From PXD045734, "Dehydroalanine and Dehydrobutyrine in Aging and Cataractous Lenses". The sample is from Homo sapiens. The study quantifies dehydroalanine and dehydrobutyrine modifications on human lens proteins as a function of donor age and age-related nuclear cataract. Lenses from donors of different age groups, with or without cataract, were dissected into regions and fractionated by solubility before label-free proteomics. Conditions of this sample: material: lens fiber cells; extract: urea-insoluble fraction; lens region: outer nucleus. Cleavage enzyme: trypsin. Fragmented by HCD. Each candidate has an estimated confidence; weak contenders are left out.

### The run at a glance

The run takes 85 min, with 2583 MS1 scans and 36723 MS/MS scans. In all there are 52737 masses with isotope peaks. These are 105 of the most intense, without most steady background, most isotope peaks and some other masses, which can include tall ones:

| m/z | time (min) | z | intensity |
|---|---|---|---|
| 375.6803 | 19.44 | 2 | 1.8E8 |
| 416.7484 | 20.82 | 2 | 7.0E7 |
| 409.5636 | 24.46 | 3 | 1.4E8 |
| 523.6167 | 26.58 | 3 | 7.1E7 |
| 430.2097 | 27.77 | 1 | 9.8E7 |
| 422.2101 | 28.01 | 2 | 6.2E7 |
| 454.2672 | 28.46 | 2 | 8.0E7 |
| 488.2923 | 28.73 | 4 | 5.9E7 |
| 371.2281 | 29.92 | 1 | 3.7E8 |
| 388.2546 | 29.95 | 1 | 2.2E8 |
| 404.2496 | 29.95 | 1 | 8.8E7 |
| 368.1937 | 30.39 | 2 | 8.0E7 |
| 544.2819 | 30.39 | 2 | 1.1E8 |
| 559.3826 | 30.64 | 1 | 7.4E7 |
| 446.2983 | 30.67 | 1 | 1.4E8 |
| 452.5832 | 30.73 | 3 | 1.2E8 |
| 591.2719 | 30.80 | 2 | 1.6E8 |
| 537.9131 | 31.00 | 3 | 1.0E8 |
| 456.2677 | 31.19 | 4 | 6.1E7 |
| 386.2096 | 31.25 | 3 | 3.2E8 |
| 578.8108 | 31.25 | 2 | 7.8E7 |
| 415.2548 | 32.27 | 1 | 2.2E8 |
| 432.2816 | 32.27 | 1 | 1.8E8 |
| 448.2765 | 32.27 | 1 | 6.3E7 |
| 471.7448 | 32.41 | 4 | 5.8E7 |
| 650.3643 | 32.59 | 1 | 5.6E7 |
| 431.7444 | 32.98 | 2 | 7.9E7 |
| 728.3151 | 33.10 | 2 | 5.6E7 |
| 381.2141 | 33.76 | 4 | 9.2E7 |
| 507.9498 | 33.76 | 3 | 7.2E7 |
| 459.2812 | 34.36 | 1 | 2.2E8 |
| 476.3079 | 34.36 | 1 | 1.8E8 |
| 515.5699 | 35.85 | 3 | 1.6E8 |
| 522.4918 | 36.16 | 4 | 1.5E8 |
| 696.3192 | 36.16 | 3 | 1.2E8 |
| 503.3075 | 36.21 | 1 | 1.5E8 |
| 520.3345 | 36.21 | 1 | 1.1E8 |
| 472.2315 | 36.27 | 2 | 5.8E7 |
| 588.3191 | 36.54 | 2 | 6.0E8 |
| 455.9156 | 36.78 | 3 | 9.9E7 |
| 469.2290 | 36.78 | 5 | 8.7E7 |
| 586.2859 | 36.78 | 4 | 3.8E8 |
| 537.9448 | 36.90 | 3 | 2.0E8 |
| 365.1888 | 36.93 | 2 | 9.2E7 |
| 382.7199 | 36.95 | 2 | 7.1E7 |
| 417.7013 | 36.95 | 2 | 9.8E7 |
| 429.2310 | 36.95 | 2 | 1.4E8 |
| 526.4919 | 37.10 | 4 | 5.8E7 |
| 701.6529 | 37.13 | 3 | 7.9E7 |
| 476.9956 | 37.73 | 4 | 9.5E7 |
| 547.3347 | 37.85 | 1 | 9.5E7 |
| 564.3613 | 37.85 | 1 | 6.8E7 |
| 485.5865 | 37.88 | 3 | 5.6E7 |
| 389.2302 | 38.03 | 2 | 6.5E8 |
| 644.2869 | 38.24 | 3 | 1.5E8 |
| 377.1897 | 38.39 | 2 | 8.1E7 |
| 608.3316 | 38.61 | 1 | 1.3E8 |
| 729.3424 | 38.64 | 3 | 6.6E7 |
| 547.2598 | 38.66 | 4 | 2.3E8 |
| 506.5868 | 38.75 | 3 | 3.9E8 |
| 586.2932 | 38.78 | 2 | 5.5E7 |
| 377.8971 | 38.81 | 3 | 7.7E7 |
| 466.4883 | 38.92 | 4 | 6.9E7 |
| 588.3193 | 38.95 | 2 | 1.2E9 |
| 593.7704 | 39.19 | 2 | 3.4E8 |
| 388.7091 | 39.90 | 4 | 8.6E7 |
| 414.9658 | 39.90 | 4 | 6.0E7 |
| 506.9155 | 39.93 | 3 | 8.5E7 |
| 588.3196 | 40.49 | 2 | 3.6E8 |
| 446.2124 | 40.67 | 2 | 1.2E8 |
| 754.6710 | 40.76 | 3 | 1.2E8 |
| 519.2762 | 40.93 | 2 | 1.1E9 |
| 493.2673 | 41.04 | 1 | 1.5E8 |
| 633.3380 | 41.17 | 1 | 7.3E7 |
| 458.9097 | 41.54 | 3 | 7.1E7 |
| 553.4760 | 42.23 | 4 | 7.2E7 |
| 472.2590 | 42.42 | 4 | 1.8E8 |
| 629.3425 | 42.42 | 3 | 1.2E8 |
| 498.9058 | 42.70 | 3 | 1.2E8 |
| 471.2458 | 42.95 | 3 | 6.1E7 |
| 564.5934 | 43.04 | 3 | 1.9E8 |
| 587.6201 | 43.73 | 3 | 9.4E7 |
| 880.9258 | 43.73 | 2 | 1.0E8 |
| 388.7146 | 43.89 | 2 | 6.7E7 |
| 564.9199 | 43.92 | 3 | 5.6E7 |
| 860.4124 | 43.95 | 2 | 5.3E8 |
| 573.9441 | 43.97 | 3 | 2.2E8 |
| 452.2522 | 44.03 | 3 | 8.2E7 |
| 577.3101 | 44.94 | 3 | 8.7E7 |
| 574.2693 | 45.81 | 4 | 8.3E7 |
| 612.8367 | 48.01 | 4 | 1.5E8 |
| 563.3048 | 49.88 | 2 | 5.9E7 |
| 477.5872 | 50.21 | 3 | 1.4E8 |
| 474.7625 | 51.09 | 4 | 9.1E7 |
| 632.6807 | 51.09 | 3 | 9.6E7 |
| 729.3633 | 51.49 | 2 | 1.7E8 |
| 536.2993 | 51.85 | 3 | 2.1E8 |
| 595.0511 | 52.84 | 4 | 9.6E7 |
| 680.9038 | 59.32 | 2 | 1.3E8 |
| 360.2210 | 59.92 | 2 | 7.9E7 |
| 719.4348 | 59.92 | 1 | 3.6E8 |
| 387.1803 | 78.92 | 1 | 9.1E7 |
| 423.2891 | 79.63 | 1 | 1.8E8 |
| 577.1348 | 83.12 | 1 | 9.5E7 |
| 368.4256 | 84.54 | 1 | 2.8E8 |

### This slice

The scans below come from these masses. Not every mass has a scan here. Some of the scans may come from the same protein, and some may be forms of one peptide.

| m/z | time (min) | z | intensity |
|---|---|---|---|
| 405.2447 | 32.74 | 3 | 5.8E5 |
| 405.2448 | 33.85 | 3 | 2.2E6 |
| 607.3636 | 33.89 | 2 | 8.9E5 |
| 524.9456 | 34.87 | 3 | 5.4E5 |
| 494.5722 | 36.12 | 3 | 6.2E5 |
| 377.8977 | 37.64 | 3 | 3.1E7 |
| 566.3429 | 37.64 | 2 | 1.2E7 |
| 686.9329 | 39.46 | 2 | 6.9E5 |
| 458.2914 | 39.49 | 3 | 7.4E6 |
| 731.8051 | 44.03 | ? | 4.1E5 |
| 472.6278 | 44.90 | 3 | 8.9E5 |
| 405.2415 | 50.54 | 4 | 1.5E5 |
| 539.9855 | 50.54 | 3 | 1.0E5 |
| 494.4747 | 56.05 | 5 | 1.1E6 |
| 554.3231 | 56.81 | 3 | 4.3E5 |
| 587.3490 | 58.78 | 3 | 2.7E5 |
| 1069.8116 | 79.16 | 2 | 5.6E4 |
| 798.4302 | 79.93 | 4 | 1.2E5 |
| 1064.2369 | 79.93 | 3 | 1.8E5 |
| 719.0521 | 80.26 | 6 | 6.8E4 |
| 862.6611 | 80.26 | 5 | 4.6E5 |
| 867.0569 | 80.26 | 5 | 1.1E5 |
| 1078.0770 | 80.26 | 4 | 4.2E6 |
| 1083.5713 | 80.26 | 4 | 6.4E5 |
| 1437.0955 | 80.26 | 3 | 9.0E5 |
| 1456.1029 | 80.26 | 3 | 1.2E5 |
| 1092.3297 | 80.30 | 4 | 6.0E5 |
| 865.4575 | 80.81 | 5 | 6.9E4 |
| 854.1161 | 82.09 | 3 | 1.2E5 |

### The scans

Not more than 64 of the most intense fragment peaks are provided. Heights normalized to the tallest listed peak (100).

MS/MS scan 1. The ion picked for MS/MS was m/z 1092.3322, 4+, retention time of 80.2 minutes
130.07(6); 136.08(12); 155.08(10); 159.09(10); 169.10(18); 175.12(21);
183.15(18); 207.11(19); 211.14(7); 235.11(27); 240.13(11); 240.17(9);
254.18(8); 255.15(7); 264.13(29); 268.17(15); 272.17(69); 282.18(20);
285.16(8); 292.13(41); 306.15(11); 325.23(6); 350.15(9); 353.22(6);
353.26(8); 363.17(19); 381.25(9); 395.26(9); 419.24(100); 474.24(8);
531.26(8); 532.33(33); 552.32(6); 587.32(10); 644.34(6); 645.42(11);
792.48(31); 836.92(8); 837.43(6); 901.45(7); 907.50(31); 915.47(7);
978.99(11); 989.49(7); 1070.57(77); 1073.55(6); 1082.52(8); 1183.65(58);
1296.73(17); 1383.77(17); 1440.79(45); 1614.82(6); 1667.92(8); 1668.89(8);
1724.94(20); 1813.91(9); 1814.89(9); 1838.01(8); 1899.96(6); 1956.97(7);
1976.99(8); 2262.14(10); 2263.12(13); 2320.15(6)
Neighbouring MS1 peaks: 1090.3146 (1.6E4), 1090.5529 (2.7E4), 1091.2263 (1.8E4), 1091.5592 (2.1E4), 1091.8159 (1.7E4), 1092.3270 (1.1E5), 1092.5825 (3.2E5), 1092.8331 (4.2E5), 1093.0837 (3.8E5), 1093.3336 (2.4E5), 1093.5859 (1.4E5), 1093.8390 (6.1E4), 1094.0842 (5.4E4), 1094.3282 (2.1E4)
Sequence: (cam)-SFAPAILTGNFTNHWVYWVGPIIGGGLGSLLYDFLLFPR - 30%; SFAPAILTGNFTNH(cam)WVYWVGPIIGGGLGSLLYDFLLFPR - 20%; none of these - 50%
The fragments leave the site open.
From: Lens fiber major intrinsic protein (MIP, P30301), if the peptide is right
Labelled peaks for the leading candidate: 175.12 = y1; 272.17 = y2; 419.24 = y3; 532.33 = y4; 792.48 = y6; 907.50 = y7; 1070.57 = y8; 1183.65 = y9; 1296.73 = y10; 1383.77 = y11; 1440.79 = y12; 1667.92 = y15; 1724.94 = y16; 1838.01 = y17; 292.13 = b2; 363.17 = b3; 531.26 = b5; 644.34 = b6; 1813.91 = b16; 255.15 = y2-NH3; 264.13 = a2; 155.08 = internal GP; 169.10 = internal AP; 183.15 = internal PI-CO; 211.14 = internal PI; 240.13 = internal APA; 268.17 = internal GPI; 282.18 = internal PAI; 285.16 = internal IGGG; 350.15 = internal YW; 353.22 = internal APAI; 381.25 = internal GPII; 395.26 = internal PAIL; 136.08 = immonium Y; 159.09 = immonium W

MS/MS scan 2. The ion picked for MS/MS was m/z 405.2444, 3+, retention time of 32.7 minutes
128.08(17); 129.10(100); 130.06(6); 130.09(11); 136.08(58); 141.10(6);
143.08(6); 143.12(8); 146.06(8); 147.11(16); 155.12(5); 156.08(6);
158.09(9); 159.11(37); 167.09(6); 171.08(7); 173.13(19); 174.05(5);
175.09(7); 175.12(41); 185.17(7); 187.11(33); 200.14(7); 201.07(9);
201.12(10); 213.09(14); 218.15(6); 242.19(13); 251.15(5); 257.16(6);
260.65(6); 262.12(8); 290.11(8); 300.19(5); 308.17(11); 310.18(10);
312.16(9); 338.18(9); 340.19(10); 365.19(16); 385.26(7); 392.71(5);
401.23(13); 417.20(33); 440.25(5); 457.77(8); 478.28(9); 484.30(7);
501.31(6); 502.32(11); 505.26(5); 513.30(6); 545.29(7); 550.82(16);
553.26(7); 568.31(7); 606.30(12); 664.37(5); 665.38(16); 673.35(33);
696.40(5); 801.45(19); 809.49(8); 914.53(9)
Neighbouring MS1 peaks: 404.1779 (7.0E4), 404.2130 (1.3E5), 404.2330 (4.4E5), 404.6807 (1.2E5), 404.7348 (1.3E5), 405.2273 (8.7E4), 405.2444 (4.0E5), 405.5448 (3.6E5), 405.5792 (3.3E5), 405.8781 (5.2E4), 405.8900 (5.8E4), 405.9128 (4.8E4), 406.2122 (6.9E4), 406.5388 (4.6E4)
Sequence: LSVLKGAKPDVS - 99%
From: Lens fiber major intrinsic protein (MIP, P30301)
Labelled peaks: 417.20 = y4; 545.29 = y5; 673.35 = y7; 801.45 = y8; 401.23 = y8²⁺; 914.53 = y9; 457.77 = y9²⁺; 550.82 = y11²⁺; 201.12 = b2; 300.19 = b3; 187.11 = y2-H2O; 392.71 = y8-NH3²⁺; 173.13 = a2; 257.16 = internal KGA; 312.16 = internal PDV; 385.26 = internal KGAK; 440.25 = internal KPDV

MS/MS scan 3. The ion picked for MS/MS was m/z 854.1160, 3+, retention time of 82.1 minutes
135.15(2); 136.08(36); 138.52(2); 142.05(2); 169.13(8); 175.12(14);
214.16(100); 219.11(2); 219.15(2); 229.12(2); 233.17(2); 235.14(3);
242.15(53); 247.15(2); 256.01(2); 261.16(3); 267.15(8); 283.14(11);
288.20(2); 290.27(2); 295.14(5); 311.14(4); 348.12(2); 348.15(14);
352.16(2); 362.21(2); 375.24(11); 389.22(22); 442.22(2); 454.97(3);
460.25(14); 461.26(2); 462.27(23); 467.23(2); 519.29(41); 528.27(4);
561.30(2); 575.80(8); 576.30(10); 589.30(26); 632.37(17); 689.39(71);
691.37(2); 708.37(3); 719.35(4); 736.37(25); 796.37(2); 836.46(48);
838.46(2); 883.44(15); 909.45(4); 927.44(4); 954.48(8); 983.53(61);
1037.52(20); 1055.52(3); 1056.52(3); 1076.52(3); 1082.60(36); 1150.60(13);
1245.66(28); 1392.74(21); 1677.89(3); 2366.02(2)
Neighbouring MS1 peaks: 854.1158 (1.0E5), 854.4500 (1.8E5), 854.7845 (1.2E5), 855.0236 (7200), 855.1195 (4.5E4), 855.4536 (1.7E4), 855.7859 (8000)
Sequence: (cam)-AIFAEFFATLFYVFFGLGSSLR - 70%; none of these - 30%
From: Lens fiber major intrinsic protein (MIP, P30301), if the peptide is right
Labelled peaks: 175.12 = y1; 288.20 = y2; 375.24 = y3; 462.27 = y4; 519.29 = y5; 632.37 = y6; 689.39 = y7; 836.46 = y8; 983.53 = y9; 1082.60 = y10; 1245.66 = y11; 1392.74 = y12; 1677.89 = y15; 242.15 = b2; 389.22 = b3; 460.25 = b4; 589.30 = b5; 736.37 = b6; 883.44 = b7; 954.48 = b8; 1055.52 = b9; 1037.52 = b9-H2O; 1150.60 = b10-H2O; 214.16 = a2; 708.37 = a6; 219.11 = internal FA; 219.15 = internal VF-CO; 233.17 = internal IF-CO; 247.15 = internal VF; 261.16 = internal IF; 267.15 = internal FF-CO; 283.14 = internal FY-CO; 295.14 = internal FF; 311.14 = internal FY; 348.15 = internal FAE; 362.21 = internal TLF; 467.23 = internal FFAT; 136.08 = immonium Y

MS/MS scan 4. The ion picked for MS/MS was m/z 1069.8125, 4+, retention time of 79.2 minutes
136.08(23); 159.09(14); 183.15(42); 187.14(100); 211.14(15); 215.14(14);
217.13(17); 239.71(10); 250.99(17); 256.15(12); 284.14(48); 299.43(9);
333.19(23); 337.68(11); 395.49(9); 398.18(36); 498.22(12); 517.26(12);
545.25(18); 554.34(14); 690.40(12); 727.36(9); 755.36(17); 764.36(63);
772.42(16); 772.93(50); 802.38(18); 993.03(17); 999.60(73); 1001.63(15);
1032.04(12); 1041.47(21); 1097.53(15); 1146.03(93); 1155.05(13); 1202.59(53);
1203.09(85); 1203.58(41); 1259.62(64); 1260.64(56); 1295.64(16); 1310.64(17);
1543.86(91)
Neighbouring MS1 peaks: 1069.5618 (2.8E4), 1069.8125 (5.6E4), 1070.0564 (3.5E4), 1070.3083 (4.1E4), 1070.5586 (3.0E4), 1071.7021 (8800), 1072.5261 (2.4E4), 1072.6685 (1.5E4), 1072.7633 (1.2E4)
Sequence: TIPIDGNFFTYTRHEPIGVC(cam)GQIIPWNFPLVMLIWK as its M+3 isotope - 25%; TIPIDGN(deam)FFTYTRHEPIGVC(cam)GQIIPWNFPLVMLIWK as its M+2 isotope - 25%; TIPIDGNFFTYTRHEPIGVC(cam)GQ(deam)IIPWNFPLVMLIWK as its M+2 isotope - 5%; none of these - 45%
Either deamidation, or the instrument picked a heavier isotope.
From: Aldehyde dehydrogenase 1A1 (ALDH1A1, P00352), if the peptide is right
Labelled peaks for the leading candidate: 333.19 = y2; 690.40 = y5; 999.60 = y8; 1543.86 = y12; 772.42 = y12²⁺; 215.14 = b2; 755.36 = b13-NH3²⁺; 187.14 = a2; 398.18 = internal PWN; 545.25 = internal PWNF; 554.34 = internal PLVML; 136.08 = immonium Y; 159.09 = immonium W; 772.93 = y12²⁺ iso1

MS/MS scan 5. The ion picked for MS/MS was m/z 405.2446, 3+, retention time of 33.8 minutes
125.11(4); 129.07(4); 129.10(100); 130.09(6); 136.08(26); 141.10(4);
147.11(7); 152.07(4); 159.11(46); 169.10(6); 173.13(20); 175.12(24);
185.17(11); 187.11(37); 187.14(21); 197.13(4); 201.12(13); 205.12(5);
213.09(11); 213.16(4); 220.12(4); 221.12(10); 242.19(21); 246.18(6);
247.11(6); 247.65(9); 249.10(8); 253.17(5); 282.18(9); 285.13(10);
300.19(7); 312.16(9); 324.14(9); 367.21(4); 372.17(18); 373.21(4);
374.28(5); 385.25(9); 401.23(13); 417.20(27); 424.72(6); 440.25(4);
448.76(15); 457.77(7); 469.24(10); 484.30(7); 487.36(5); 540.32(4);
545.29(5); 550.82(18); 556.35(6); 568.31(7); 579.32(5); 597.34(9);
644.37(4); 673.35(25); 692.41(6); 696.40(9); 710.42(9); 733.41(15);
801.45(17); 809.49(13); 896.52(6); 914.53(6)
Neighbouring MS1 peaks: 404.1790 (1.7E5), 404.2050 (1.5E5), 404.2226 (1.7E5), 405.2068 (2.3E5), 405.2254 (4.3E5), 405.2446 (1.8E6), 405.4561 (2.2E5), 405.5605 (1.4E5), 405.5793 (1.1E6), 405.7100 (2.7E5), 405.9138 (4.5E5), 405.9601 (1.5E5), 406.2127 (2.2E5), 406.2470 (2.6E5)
Same precursor as scan 2. Shared peaks include scan 2's y4, y5, y7, y8, y8²⁺, y9, y9²⁺ and y11²⁺.
Sequence: LSVLKGAKPDVS - 99%
From: Lens fiber major intrinsic protein (MIP, P30301)
Labelled peaks: 205.12 = y2; 417.20 = y4; 545.29 = y5; 673.35 = y7; 801.45 = y8; 401.23 = y8²⁺; 914.53 = y9; 457.77 = y9²⁺; 550.82 = y11²⁺; 201.12 = b2; 300.19 = b3; 187.11 = y2-H2O; 896.52 = y9-H2O; 448.76 = y9-H2O²⁺; 282.18 = b3-H2O; 173.13 = a2; 312.16 = internal PDV; 385.25 = internal KGAK; 440.25 = internal KPDV

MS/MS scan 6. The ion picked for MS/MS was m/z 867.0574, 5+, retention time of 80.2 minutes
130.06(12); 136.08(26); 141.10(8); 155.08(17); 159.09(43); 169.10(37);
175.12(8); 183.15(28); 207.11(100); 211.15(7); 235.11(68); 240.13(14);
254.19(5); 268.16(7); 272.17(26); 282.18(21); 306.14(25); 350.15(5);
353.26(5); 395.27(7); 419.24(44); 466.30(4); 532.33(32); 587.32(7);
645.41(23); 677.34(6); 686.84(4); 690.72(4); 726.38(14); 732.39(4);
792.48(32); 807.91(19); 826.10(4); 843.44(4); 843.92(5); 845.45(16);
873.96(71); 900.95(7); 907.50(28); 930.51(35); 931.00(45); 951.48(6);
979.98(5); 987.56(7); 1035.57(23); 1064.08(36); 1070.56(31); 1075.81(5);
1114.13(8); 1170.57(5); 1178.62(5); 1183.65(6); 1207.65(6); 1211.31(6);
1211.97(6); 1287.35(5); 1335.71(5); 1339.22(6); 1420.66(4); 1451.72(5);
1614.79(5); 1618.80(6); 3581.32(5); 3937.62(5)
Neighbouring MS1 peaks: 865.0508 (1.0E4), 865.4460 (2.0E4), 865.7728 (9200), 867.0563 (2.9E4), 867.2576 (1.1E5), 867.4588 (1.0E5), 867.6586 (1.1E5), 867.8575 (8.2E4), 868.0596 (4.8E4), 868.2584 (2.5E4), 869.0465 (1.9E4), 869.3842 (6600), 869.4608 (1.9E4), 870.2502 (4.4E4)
Sequence: not identified

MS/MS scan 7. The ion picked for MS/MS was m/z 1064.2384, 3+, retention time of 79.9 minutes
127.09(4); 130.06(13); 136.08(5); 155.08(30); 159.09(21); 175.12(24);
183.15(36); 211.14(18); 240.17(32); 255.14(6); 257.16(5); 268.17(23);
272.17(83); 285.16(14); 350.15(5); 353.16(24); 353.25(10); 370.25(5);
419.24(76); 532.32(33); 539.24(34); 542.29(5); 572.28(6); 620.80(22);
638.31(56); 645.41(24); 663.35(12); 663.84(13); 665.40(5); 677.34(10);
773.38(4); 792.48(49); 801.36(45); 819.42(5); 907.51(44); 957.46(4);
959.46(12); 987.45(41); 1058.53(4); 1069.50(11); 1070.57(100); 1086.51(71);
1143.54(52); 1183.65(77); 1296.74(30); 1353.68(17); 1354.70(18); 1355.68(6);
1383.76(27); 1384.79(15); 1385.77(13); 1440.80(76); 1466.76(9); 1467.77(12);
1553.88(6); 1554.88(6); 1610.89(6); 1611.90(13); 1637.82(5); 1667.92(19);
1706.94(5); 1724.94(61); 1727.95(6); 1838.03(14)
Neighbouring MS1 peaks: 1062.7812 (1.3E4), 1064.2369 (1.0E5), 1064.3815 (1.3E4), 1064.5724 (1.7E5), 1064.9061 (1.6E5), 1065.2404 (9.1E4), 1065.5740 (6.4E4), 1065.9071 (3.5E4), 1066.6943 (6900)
Sequence: TNHWVYWVGPIIGGGLGSLLYDFLLFPR - 99%
From: Lens fiber major intrinsic protein (MIP, P30301)
Labelled peaks: 175.12 = y1; 272.17 = y2; 419.24 = y3; 532.32 = y4; 645.41 = y5; 792.48 = y6; 907.51 = y7; 1070.57 = y8; 1183.65 = y9; 1296.74 = y10; 1383.76 = y11; 1440.80 = y12; 1553.88 = y13; 1610.89 = y14; 1667.92 = y15; 1724.94 = y16; 1838.03 = y17; 353.16 = b3; 539.24 = b4; 638.31 = b5; 801.36 = b6; 987.45 = b7; 1086.51 = b8; 1143.54 = b9; 572.28 = b9²⁺; 620.80 = b10²⁺; 1353.68 = b11; 677.34 = b11²⁺; 1466.76 = b12; 1637.82 = b15; 819.42 = b15²⁺; 255.14 = y2-NH3; 1706.94 = y16-H2O; 1069.50 = b8-NH3; 773.38 = a6; 959.46 = a7; 1058.53 = a8; 127.09 = internal GP-CO; 155.08 = internal GP; 183.15 = internal PI-CO; 211.14 = internal PI; 268.17 = internal GPI; 285.16 = internal IGGG; 350.15 = internal YW; 136.08 = immonium Y; 159.09 = immonium W; 1467.77 = b12 iso1; 1554.88 = y13 iso1

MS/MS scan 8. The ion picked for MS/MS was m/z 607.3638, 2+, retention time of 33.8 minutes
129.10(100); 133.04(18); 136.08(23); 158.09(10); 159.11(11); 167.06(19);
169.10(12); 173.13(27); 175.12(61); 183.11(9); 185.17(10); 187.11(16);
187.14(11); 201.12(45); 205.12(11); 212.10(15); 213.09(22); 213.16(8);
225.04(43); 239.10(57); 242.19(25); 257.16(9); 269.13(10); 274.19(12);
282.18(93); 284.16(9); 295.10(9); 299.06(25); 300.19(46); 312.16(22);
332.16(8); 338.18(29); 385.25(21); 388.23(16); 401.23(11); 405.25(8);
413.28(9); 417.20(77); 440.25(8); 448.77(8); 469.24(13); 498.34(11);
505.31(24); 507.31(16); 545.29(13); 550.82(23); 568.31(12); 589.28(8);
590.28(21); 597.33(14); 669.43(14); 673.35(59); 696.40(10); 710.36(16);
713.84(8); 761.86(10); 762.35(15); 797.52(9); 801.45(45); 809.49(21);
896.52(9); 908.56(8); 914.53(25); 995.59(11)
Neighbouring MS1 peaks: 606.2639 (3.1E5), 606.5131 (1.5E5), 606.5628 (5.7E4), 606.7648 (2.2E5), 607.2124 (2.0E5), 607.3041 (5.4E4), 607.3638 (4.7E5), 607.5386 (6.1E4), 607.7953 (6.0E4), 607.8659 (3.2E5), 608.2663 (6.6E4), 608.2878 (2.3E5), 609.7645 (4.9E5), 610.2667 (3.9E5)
The same neutral mass as scan 5, in a different charge state and at about the same time. The peaks in common include that scan's y2, y4, y5, y7, y8, y8²⁺, y9 and y11²⁺.
Sequence: LSVLKGAKPDVS - 99%
From: Lens fiber major intrinsic protein (MIP, P30301)
Labelled peaks: 205.12 = y2; 417.20 = y4; 545.29 = y5; 673.35 = y7; 801.45 = y8; 401.23 = y8²⁺; 914.53 = y9; 507.31 = y10²⁺; 550.82 = y11²⁺; 201.12 = b2; 300.19 = b3; 413.28 = b4; 669.43 = b7; 797.52 = b8; 505.31 = b10²⁺; 187.11 = y2-H2O; 896.52 = y9-H2O; 448.77 = y9-H2O²⁺; 995.59 = y10-H2O; 183.11 = b2-H2O; 282.18 = b3-H2O; 173.13 = a2; 185.17 = internal VL-CO; 213.09 = internal PD; 213.16 = internal VL; 242.19 = internal LK; 257.16 = internal KGA; 312.16 = internal PDV; 440.25 = internal KPDV

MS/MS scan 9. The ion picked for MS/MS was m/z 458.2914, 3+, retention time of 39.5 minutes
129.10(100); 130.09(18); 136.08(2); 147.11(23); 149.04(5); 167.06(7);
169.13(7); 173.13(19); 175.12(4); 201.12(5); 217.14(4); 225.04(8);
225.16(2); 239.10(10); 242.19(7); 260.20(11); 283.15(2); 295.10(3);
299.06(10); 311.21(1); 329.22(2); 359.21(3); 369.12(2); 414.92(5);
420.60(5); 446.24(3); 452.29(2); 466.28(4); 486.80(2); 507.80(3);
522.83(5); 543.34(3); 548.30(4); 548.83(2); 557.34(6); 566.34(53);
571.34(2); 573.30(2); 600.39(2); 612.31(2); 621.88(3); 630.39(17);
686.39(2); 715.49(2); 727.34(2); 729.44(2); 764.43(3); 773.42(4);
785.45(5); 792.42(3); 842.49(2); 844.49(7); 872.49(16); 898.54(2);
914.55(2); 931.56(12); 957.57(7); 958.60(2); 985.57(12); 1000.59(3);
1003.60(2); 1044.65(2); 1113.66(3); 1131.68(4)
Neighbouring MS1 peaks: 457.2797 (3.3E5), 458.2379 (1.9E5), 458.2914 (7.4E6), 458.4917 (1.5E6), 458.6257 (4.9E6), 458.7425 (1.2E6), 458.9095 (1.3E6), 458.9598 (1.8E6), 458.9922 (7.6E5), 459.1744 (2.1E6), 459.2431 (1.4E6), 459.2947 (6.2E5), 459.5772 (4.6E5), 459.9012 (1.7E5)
Sequence: LKSISERLSVLK - 99%
From: Lens fiber major intrinsic protein (MIP, P30301)
Labelled peaks: 147.11 = y1; 260.20 = y2; 715.49 = y6; 931.56 = y8; 466.28 = y8²⁺; 1044.65 = y9; 522.83 = y9²⁺; 1131.68 = y10; 566.34 = y10²⁺; 630.39 = y11²⁺; 420.60 = y11³⁺; 242.19 = b2; 329.22 = b3; 507.80 = b9²⁺; 1113.66 = b10; 557.34 = b10²⁺; 129.10 = y1-H2O; 130.09 = y1-NH3; 621.88 = y11-NH3²⁺; 225.16 = b2-NH3; 311.21 = b3-H2O; 548.83 = b10-NH3²⁺; 452.29 = precursor-H2O³⁺
Probable co-eluting peptide: RPFFPFHSPSR, 3+, precursor 458.91. Ions: 175.12 = y1; 359.21 = y3; 446.24 = y4; 548.30 = b4; 792.42 = b6

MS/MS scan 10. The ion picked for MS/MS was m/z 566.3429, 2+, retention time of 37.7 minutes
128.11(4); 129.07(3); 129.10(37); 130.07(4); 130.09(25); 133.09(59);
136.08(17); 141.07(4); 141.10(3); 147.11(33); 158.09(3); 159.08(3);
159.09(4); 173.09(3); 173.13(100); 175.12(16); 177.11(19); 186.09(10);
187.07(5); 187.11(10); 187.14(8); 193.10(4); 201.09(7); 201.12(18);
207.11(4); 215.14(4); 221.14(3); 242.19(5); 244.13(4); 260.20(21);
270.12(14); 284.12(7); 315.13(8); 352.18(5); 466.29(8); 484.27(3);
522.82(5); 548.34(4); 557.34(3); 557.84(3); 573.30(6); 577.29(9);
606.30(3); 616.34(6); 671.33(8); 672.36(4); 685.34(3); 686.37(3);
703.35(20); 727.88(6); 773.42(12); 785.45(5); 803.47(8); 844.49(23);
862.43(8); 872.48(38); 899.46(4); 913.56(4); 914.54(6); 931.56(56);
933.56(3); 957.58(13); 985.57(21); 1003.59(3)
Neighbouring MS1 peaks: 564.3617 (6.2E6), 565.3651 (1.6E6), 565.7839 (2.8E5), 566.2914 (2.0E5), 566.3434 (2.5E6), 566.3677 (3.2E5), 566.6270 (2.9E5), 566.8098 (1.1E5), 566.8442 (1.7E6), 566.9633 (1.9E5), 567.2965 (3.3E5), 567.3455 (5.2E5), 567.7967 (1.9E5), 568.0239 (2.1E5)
Relative to scan 9, the neutral mass is about 241.18 Da lighter. Shared peaks include that scan's y1, y2, y8, y8²⁺ and y9²⁺. Moved by the same mass: that scan's b10 to 872.48 (b8 here).
Sequence: SISERLSVLK - 99%
From: Lens fiber major intrinsic protein (MIP, P30301)
Labelled peaks: 147.11 = y1; 260.20 = y2; 931.56 = y8; 466.29 = y8²⁺; 522.82 = y9²⁺; 201.12 = b2; 573.30 = b5; 773.42 = b7; 872.48 = b8; 985.57 = b9; 129.10 = y1-H2O; 130.09 = y1-NH3; 242.19 = y2-H2O; 173.13 = a2; 844.49 = a8; 957.58 = a9; 557.34 = precursor-H2O²⁺; 187.11 = internal SV; 557.84 = precursor-H2O²⁺ iso1

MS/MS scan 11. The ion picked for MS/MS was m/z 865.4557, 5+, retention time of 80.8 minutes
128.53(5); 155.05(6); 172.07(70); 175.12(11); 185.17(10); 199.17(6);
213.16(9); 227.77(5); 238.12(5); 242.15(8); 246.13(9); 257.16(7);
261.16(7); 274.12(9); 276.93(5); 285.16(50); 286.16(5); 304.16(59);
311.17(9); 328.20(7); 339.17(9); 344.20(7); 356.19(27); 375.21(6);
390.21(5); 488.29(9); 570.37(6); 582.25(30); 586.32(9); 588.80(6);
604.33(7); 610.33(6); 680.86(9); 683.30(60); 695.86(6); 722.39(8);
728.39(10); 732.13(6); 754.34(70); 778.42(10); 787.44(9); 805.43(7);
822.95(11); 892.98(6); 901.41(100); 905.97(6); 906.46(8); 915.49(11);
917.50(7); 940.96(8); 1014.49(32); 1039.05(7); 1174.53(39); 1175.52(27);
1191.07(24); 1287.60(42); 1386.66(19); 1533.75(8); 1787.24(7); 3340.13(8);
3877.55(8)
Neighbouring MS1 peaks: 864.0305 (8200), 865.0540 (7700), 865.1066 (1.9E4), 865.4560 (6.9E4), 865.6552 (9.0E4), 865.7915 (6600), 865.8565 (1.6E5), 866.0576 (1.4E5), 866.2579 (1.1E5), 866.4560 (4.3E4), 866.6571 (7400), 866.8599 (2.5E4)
Sequence: GNLALN(deam)TLHPAVSVGQATTVEIFLTLQFVLC(cam)IFATYDER - 70%; GNLALNTLHPAVSVGQ(deam)ATTVEIFLTLQFVLC(cam)IFATYDER - 10%; GNLALNTLHPAVSVGQATTVEIFLTLQFVLC(cam)IFATYDER as its M+1 isotope - 5%; none of these - 15%
Either deamidation, or the instrument picked a heavier isotope.
From: Lens fiber major intrinsic protein (MIP, P30301)
Labelled peaks for the leading candidate: 175.12 = y1; 304.16 = y2; 582.25 = y4; 683.30 = y5; 754.34 = y6; 901.41 = y7; 1014.49 = y8; 1174.53 = y9; 1287.60 = y10; 1386.66 = y11; 1533.75 = y12; 172.07 = b2; 285.16 = b3; 356.19 = b4; 822.95 = b17²⁺; 286.16 = y2-H2O; 155.05 = b2-NH3; 339.17 = b4-NH3; 917.50 = b9-H2O; 778.42 = b16-H2O²⁺; 257.16 = a3; 328.20 = a4; 185.17 = internal VL-CO; 213.16 = internal VL; 242.15 = internal LQ; 246.13 = internal LC(cam)-CO; 261.16 = internal IF; 274.12 = internal LC(cam); 390.21 = internal EIF; 488.29 = internal LQFV

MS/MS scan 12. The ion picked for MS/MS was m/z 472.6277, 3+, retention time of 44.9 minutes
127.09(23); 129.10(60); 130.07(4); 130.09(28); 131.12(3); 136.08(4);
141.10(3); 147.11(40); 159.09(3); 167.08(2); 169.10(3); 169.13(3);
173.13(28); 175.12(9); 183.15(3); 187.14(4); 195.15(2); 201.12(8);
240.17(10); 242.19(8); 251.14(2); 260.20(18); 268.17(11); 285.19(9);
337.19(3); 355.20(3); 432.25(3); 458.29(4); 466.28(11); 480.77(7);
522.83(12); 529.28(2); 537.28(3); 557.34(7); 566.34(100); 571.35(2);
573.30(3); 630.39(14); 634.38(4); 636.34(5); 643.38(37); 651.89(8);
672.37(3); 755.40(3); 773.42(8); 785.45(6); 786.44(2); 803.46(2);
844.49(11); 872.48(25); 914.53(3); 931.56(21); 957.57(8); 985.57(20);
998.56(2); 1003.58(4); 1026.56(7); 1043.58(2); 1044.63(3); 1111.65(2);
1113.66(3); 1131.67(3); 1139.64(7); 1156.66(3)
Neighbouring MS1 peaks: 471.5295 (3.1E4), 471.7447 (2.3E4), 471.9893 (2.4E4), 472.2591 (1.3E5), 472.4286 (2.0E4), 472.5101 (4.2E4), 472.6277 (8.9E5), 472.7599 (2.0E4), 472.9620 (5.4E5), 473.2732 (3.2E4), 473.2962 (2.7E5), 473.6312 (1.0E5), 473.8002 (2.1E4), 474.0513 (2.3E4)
Sequence: LK(carb)SISERLSVLK - 45%; (carb)-LKSISERLSVLK - 40%; none of these - 15%
The fragments leave the site open.
From: Lens fiber major intrinsic protein (MIP, P30301)
Labelled peaks for the leading candidate: 147.11 = y1; 260.20 = y2; 931.56 = y8; 466.28 = y8²⁺; 1044.63 = y9; 522.83 = y9²⁺; 1131.67 = y10; 566.34 = y10²⁺; 651.89 = y11²⁺; 285.19 = b2; 129.10 = y1-H2O; 130.09 = y1-NH3; 242.19 = y2-H2O; 914.53 = y8-NH3; 1113.66 = y10-H2O; 557.34 = y10-H2O²⁺; 643.38 = y11-NH3²⁺; 268.17 = b2-NH3; 355.20 = b3-NH3; 1139.64 = b10-NH3; 173.13 = internal SI-CO; 201.12 = internal SI

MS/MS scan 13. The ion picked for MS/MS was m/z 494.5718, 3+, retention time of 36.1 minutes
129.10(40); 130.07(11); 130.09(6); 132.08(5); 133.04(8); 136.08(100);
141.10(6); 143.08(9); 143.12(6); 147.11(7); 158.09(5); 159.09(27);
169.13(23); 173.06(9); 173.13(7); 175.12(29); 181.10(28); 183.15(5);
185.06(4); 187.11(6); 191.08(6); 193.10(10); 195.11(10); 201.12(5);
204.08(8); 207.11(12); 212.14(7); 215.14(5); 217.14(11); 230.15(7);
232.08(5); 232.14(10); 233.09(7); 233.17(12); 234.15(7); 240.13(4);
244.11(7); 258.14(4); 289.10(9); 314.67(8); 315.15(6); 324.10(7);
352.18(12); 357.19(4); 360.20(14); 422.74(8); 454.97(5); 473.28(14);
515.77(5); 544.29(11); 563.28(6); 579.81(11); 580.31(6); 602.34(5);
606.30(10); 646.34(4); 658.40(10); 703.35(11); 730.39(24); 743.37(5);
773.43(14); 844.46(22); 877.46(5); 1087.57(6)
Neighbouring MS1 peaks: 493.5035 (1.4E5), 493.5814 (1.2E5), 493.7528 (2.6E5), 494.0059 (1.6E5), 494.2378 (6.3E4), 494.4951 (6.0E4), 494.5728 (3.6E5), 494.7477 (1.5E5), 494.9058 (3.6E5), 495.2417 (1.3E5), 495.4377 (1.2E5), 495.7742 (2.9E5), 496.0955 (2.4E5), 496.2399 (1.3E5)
Sequence: YC(cam)AGWADK(cam)IQGR - 85%; none of these - 15%
From: Aldehyde dehydrogenase 1A1 (ALDH1A1, P00352)
Labelled peaks: 175.12 = y1; 232.14 = y2; 360.20 = y3; 473.28 = y4; 658.40 = y5; 773.43 = y6; 844.46 = y7; 422.74 = y7²⁺; 515.77 = y8²⁺; 1087.57 = y9; 544.29 = y9²⁺; 579.81 = y10²⁺; 324.10 = b2; 158.09 = y1-NH3; 204.08 = internal C(cam)A-CO; 232.08 = internal C(cam)A; 244.11 = internal GW; 289.10 = internal C(cam)AG; 315.15 = internal AGW; 133.04 = immonium C(cam); 136.08 = immonium Y; 159.09 = immonium W

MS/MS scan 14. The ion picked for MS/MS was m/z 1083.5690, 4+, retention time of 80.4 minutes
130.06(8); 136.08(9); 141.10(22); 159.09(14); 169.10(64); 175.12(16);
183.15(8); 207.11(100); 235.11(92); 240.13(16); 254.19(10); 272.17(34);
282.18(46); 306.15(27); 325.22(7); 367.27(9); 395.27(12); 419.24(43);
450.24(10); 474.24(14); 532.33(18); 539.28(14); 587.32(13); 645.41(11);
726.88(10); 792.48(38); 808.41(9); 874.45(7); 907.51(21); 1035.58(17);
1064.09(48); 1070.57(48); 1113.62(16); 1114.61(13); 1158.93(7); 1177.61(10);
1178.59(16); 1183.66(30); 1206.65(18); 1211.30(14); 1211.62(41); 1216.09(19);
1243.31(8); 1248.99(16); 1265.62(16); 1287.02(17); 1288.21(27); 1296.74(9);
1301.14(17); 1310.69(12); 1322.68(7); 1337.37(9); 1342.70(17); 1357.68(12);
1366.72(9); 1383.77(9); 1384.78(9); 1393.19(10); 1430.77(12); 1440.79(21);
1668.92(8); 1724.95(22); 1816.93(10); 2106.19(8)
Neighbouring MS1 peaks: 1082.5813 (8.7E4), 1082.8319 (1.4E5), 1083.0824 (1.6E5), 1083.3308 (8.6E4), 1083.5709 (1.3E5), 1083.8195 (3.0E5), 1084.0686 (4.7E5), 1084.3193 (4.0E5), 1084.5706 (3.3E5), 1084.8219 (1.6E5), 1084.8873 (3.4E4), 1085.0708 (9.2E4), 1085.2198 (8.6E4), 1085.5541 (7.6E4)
Sequence: no peptide assigned

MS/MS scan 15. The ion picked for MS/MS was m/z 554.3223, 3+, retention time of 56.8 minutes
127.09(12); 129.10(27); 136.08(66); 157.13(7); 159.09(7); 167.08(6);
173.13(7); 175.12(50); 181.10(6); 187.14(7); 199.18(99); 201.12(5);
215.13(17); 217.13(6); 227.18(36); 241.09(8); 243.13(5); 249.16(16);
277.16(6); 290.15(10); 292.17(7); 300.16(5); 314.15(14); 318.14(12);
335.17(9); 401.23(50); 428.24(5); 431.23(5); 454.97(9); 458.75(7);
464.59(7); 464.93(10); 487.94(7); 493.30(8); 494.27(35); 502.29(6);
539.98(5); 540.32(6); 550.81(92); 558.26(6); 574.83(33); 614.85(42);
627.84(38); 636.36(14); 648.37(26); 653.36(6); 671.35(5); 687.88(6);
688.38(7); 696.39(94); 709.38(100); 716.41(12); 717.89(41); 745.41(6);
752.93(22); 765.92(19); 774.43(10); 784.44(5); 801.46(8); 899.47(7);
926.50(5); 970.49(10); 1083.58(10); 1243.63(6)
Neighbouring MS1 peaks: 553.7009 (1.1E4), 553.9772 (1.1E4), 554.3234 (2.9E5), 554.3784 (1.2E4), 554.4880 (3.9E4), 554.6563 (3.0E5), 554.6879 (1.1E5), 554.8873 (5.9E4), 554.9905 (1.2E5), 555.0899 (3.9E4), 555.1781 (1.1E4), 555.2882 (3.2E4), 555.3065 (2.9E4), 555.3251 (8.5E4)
Sequence: LLYK(carb)LADLIERDR - 85%; none of these - 15%
From: Aldehyde dehydrogenase 1A1 (ALDH1A1, P00352)
Labelled peaks: 175.12 = y1; 290.15 = y2; 688.38 = y5; 801.46 = y6; 401.23 = y6²⁺; 458.75 = y7²⁺; 494.27 = y8²⁺; 550.81 = y9²⁺; 636.36 = y10²⁺; 717.89 = y11²⁺; 774.43 = y12²⁺; 227.18 = b2; 428.24 = y3-H2O; 558.26 = y4-NH3; 671.35 = y5-NH3; 784.44 = y6-NH3; 899.47 = y7-NH3; 970.49 = y8-NH3; 1083.58 = y9-NH3; 627.84 = y10-NH3²⁺; 709.38 = y11-NH3²⁺; 765.92 = y12-NH3²⁺; 199.18 = a2; 243.13 = internal IE; 249.16 = internal LY-CO; 277.16 = internal LY; 300.16 = internal LAD; 335.17 = internal YK(carb); 136.08 = immonium Y

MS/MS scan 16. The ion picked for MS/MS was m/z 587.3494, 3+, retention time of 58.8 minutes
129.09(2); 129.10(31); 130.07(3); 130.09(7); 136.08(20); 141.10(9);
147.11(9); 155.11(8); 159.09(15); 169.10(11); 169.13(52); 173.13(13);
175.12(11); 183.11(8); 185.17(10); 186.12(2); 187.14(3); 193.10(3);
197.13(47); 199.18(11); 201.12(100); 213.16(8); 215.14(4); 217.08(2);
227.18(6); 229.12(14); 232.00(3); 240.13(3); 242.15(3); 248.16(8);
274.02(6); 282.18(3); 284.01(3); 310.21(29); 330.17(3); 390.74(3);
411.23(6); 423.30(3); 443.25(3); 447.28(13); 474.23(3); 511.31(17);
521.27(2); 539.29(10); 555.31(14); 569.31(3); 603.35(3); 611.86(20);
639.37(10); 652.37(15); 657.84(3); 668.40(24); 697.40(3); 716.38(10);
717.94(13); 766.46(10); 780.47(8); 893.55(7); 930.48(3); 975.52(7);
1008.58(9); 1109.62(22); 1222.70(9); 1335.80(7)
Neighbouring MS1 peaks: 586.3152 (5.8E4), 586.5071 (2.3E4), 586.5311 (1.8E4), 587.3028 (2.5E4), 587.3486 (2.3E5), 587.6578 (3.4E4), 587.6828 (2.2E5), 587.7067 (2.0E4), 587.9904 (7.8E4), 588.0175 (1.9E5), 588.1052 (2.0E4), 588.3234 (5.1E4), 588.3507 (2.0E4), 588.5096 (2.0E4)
Sequence: DLPVLLTDLKIQYTK - 99%
From: Aldehyde dehydrogenase 1A1 (ALDH1A1, P00352)
Labelled peaks: 147.11 = y1; 248.16 = y2; 411.23 = y3; 539.29 = y4; 652.37 = y5; 780.47 = y6; 390.74 = y6²⁺; 893.55 = y7; 447.28 = y7²⁺; 1008.58 = y8; 1109.62 = y9; 555.31 = y9²⁺; 1222.70 = y10; 611.86 = y10²⁺; 1335.80 = y11; 668.40 = y11²⁺; 717.94 = y12²⁺; 766.46 = y13²⁺; 511.31 = y13³⁺; 229.12 = b2; 129.10 = y1-H2O; 130.09 = y1-NH3; 521.27 = y4-H2O; 603.35 = y10-NH3²⁺; 201.12 = a2; 169.13 = internal PV-CO; 185.17 = internal VL-CO; 187.14 = internal LT-CO; 197.13 = internal PV; 199.18 = internal LL-CO; 213.16 = internal VL; 215.14 = internal LT; 217.08 = internal TD; 227.18 = internal LL; 242.15 = internal IQ; 310.21 = internal LPV; 330.17 = internal LTD; 423.30 = internal LPVL; 443.25 = internal LLTD; 639.37 = internal PVLLTD; 136.08 = immonium Y

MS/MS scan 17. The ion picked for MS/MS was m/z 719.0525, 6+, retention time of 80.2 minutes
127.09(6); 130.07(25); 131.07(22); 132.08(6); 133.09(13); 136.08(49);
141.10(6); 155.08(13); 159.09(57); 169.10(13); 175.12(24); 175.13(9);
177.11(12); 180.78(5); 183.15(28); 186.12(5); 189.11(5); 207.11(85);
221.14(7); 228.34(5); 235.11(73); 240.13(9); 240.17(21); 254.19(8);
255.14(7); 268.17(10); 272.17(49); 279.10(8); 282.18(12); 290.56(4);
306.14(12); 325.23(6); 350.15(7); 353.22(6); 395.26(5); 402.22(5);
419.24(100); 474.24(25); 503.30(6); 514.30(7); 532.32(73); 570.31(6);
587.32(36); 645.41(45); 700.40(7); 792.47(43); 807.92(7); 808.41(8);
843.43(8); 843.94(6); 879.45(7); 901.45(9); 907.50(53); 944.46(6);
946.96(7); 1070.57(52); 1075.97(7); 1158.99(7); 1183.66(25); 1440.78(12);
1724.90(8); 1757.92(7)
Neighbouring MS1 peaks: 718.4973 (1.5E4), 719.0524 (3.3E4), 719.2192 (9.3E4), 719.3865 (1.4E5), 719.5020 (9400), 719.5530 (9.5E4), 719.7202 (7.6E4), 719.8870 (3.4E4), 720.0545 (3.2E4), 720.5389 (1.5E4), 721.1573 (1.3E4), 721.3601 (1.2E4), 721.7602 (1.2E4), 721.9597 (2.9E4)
Compared with scan 7, the neutral mass is about 1118.58 Da heavier. Shared peaks include that scan's y3, y4, y5, y6, y7, y8, y9 and y12.
Sequence: SFAPAILTGNFTNHWVYWVGPIIGGGLGSLLYDFLLFPR - 90%
From: Lens fiber major intrinsic protein (MIP, P30301)
Labelled peaks: 175.12 = y1; 272.17 = y2; 419.24 = y3; 532.32 = y4; 645.41 = y5; 792.47 = y6; 907.50 = y7; 1070.57 = y8; 1183.66 = y9; 1440.78 = y12; 235.11 = b2; 306.14 = b3; 474.24 = b5; 587.32 = b6; 700.40 = b7; 255.14 = y2-NH3; 402.22 = y3-NH3; 207.11 = a2; 127.09 = internal GP-CO; 141.10 = internal AP-CO; 155.08 = internal GP; 169.10 = internal AP; 240.13 = internal APA; 268.17 = internal GPI; 279.10 = internal YD; 282.18 = internal PAI; 350.15 = internal YW; 353.22 = internal APAI; 136.08 = immonium Y; 159.09 = immonium W

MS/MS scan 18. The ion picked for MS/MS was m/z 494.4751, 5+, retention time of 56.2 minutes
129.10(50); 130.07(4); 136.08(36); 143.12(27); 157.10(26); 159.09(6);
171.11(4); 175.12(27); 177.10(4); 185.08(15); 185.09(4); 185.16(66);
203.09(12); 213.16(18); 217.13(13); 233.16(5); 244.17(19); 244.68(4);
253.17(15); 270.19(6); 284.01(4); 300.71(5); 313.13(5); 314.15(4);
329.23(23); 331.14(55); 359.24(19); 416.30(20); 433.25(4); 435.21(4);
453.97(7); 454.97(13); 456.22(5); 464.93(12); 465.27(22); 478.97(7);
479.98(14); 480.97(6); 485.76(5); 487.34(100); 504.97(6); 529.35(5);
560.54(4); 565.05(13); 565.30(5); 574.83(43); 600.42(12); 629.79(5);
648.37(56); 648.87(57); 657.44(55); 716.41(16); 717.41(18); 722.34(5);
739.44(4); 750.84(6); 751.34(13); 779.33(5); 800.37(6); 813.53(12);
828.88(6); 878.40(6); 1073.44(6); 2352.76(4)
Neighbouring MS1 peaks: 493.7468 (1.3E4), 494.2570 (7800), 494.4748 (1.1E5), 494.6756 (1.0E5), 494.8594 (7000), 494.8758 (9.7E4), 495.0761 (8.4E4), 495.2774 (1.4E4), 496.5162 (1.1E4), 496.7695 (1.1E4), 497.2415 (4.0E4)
Sequence: EVYRILN(deam)GEM(ox)QIFSGLIALRK as its M+1 isotope - 40%; none of these - 60%
From: DNA excision repair protein ERCC-6 (ERCC6, Q03468), if the peptide is right
Labelled peaks: 416.30 = y3; 487.34 = y4; 244.17 = y4²⁺; 600.42 = y5; 300.71 = y5²⁺; 565.30 = y15³⁺; 129.10 = y1-H2O; 136.08 = immonium Y; 244.68 = y4²⁺ iso1

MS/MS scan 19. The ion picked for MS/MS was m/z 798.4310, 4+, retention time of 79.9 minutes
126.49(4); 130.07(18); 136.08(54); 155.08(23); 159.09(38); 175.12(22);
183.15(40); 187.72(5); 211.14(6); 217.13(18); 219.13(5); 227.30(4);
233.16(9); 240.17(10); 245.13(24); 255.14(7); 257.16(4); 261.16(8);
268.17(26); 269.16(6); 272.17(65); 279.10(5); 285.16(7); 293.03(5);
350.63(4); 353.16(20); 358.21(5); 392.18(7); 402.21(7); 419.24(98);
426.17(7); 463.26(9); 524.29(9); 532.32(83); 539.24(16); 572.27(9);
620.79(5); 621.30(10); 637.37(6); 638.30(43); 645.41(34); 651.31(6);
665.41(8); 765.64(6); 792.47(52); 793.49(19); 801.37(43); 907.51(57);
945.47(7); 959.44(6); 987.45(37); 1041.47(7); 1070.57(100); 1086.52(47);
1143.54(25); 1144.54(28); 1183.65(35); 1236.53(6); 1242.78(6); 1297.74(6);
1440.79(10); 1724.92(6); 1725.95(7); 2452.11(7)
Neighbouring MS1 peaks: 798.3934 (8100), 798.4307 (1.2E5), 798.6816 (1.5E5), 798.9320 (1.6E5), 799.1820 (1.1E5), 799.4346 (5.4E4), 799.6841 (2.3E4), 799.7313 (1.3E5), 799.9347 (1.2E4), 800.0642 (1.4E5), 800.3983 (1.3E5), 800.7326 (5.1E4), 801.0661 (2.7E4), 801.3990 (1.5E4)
Same neutral mass as scan 7, in a different charge state and at about the same time. Shared peaks include scan 7's y3, y4, y5, y6, y7, y8, y9 and y12.
Sequence: TNHWVYWVGPIIGGGLGSLLYDFLLFPR - 99%
From: Lens fiber major intrinsic protein (MIP, P30301)
Labelled peaks: 175.12 = y1; 272.17 = y2; 419.24 = y3; 532.32 = y4; 645.41 = y5; 792.47 = y6; 907.51 = y7; 1070.57 = y8; 1183.65 = y9; 1440.79 = y12; 353.16 = b3; 539.24 = b4; 638.30 = b5; 801.37 = b6; 987.45 = b7; 1086.52 = b8; 1143.54 = b9; 572.27 = b9²⁺; 620.79 = b10²⁺; 255.14 = y2-NH3; 402.21 = y3-NH3; 392.18 = b6-H2O²⁺; 155.08 = internal GP; 183.15 = internal PI-CO; 211.14 = internal PI; 217.13 = internal FP-CO; 233.16 = internal FL-CO; 245.13 = internal FP; 261.16 = internal FL; 268.17 = internal GPI; 279.10 = internal YD; 285.16 = internal IGGG; 358.21 = internal LFP; 426.17 = internal YDF; 136.08 = immonium Y; 159.09 = immonium W; 1144.54 = b9 iso1

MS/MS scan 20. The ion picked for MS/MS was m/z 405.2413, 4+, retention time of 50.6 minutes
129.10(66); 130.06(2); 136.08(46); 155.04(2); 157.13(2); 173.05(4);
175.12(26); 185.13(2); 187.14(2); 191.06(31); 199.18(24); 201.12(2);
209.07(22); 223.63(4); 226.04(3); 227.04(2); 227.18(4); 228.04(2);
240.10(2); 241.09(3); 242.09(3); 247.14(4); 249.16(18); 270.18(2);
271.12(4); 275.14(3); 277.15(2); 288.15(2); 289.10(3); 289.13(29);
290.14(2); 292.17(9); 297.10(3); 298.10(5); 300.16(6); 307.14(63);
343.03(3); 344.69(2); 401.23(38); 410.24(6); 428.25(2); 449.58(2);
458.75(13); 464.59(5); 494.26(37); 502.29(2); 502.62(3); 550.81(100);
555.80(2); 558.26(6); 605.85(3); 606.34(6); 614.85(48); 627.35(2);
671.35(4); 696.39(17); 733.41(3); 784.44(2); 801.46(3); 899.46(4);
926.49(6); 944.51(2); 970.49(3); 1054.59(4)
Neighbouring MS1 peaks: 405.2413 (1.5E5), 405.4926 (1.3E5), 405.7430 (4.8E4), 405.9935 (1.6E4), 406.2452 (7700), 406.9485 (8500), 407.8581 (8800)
Compared with scan 15, the neutral mass is about 43.01 Da lighter. The peaks in common include that scan's b2, y1, y2, y6, y6²⁺, y7²⁺, y8²⁺ and y9²⁺. Shifted by that mass, divided by the ion's charge: scan 15's y10²⁺ to 614.85, y11²⁺ to 696.39.
Sequence: LLYKLADLIERDR - 99%
From: Aldehyde dehydrogenase 1A1 (ALDH1A1, P00352)
Labelled peaks: 175.12 = y1; 290.14 = y2; 223.63 = y3²⁺; 288.15 = y4²⁺; 344.69 = y5²⁺; 801.46 = y6; 401.23 = y6²⁺; 458.75 = y7²⁺; 494.26 = y8²⁺; 550.81 = y9²⁺; 614.85 = y10²⁺; 410.24 = y10³⁺; 696.39 = y11²⁺; 464.59 = y11³⁺; 502.29 = y12³⁺; 227.18 = b2; 558.26 = y4-NH3; 671.35 = y5-NH3; 784.44 = y6-NH3; 899.46 = y7-NH3; 970.49 = y8-NH3; 605.85 = y10-H2O²⁺; 606.34 = y10-NH3²⁺; 199.18 = a2; 157.13 = internal LA-CO; 185.13 = internal LA; 249.16 = internal LY-CO; 277.15 = internal LY; 292.17 = internal YK; 300.16 = internal LAD; 136.08 = immonium Y; 502.62 = y12³⁺ iso1

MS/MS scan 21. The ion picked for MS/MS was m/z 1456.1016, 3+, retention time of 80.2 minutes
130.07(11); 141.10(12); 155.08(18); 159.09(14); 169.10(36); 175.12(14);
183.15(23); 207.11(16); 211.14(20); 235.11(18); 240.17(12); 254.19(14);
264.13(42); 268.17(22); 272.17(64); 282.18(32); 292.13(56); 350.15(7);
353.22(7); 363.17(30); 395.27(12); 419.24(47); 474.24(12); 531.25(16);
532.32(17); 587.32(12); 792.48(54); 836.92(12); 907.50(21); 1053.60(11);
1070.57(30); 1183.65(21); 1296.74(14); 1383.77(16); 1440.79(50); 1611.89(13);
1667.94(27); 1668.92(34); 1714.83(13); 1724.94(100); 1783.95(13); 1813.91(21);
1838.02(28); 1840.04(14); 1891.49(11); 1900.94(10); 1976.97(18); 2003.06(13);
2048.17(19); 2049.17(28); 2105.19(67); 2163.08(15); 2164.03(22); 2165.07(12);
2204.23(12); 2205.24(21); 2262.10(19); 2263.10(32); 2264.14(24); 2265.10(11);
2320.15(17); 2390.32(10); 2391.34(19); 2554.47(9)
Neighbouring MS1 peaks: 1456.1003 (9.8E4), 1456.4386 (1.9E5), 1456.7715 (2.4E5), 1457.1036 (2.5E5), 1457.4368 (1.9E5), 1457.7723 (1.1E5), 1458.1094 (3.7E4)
Sequence: SFAPAILTGNFTNH(cam)WVYWVGPIIGGGLGSLLYDFLLFPR - 40%; (cam)-SFAPAILTGNFTNHWVYWVGPIIGGGLGSLLYDFLLFPR - 10%; none of these - 50%
The fragments leave the site open.
From: Lens fiber major intrinsic protein (MIP, P30301), if the peptide is right
Labelled peaks for the leading candidate: 175.12 = y1; 272.17 = y2; 419.24 = y3; 532.32 = y4; 792.48 = y6; 907.50 = y7; 1070.57 = y8; 1183.65 = y9; 1296.74 = y10; 1383.77 = y11; 1440.79 = y12; 1667.94 = y15; 1724.94 = y16; 1838.02 = y17; 2048.17 = y19; 2105.19 = y20; 2204.23 = y21; 2390.32 = y22; 235.11 = b2; 474.24 = b5; 587.32 = b6; 1714.83 = b15; 1813.91 = b16; 1976.97 = b17; 2163.08 = b18; 2262.10 = b19; 207.11 = a2; 141.10 = internal AP-CO; 155.08 = internal GP; 169.10 = internal AP; 183.15 = internal PI-CO; 211.14 = internal PI; 268.17 = internal GPI; 282.18 = internal PAI; 350.15 = internal YW; 353.22 = internal APAI; 363.17 = internal NFT; 395.27 = internal PAIL; 159.09 = immonium W; 2049.17 = y19 iso1; 2205.24 = y21 iso1; 2263.10 = b19 iso1; 2391.34 = y22 iso1

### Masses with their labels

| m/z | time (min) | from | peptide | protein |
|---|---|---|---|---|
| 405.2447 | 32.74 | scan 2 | LSVLKGAKPDVS | MIP |
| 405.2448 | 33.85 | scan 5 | LSVLKGAKPDVS | MIP |
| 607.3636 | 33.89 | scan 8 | LSVLKGAKPDVS | MIP |
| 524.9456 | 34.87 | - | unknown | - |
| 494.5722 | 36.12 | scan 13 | YC(cam)AGWADK(cam)IQGR | ALDH1A1 |
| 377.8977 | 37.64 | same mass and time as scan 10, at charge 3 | SISERLSVLK | MIP |
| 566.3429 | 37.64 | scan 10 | SISERLSVLK | MIP |
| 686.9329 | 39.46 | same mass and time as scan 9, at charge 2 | LKSISERLSVLK | MIP |
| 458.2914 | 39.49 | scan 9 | LKSISERLSVLK | MIP |
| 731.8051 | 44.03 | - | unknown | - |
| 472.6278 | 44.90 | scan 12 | LK(carb)SISERLSVLK (site uncertain) | MIP |
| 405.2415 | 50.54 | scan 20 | LLYKLADLIERDR | ALDH1A1 |
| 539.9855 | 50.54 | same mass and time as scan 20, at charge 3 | LLYKLADLIERDR | ALDH1A1 |
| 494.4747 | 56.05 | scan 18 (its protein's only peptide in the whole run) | EVYRILN(deam)GEM(ox)QIFSGLIALRK as its M+1 isotope (only a guess) | ERCC6, if the peptide is right (rests on one peptide) |
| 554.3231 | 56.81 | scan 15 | LLYK(carb)LADLIERDR | ALDH1A1 |
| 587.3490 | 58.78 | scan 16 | DLPVLLTDLKIQYTK | ALDH1A1 |
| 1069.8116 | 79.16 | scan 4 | TIPIDGNFFTYTRHEPIGVC(cam)GQIIPWNFPLVMLIWK as its M+3 isotope (only a guess) | ALDH1A1, if the peptide is right |
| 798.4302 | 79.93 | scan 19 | TNHWVYWVGPIIGGGLGSLLYDFLLFPR | MIP |
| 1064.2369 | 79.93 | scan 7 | TNHWVYWVGPIIGGGLGSLLYDFLLFPR | MIP |
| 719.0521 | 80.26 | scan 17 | SFAPAILTGNFTNHWVYWVGPIIGGGLGSLLYDFLLFPR | MIP |
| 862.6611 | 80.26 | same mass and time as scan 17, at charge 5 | SFAPAILTGNFTNHWVYWVGPIIGGGLGSLLYDFLLFPR | MIP |
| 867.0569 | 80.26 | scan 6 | unknown | - |
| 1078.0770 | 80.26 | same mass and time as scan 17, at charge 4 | SFAPAILTGNFTNHWVYWVGPIIGGGLGSLLYDFLLFPR | MIP |
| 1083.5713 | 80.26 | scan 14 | unknown | - |
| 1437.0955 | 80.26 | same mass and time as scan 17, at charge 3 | SFAPAILTGNFTNHWVYWVGPIIGGGLGSLLYDFLLFPR | MIP |
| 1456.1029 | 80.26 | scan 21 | SFAPAILTGNFTNH(cam)WVYWVGPIIGGGLGSLLYDFLLFPR (only a guess) | MIP, if the peptide is right |
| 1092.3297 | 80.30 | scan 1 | (cam)-SFAPAILTGNFTNHWVYWVGPIIGGGLGSLLYDFLLFPR (only a guess) | MIP, if the peptide is right |
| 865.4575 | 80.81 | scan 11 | GNLALN(deam)TLHPAVSVGQATTVEIFLTLQFVLC(cam)IFATYDER (uncertain) | MIP |
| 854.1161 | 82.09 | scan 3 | (cam)-AIFAEFFATLFYVFFGLGSSLR (uncertain) | MIP, if the peptide is right |

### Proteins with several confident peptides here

- Scans 2, 5, 7, 8, 9, 10, 11, 12, 17 and 19: 6 peptides of Lens fiber major intrinsic protein (MIP, P30301). These scans cover residues 114-152 and 188-245 of its 263 residues. Scans 1, 3 and 21 may belong here too.
- Scans 13, 15, 16 and 20: 3 peptides of Aldehyde dehydrogenase 1A1 (ALDH1A1, P00352). These scans cover residues 8-22, 88-100 and 132-143 of its 501 residues. Scan 4 may belong here too.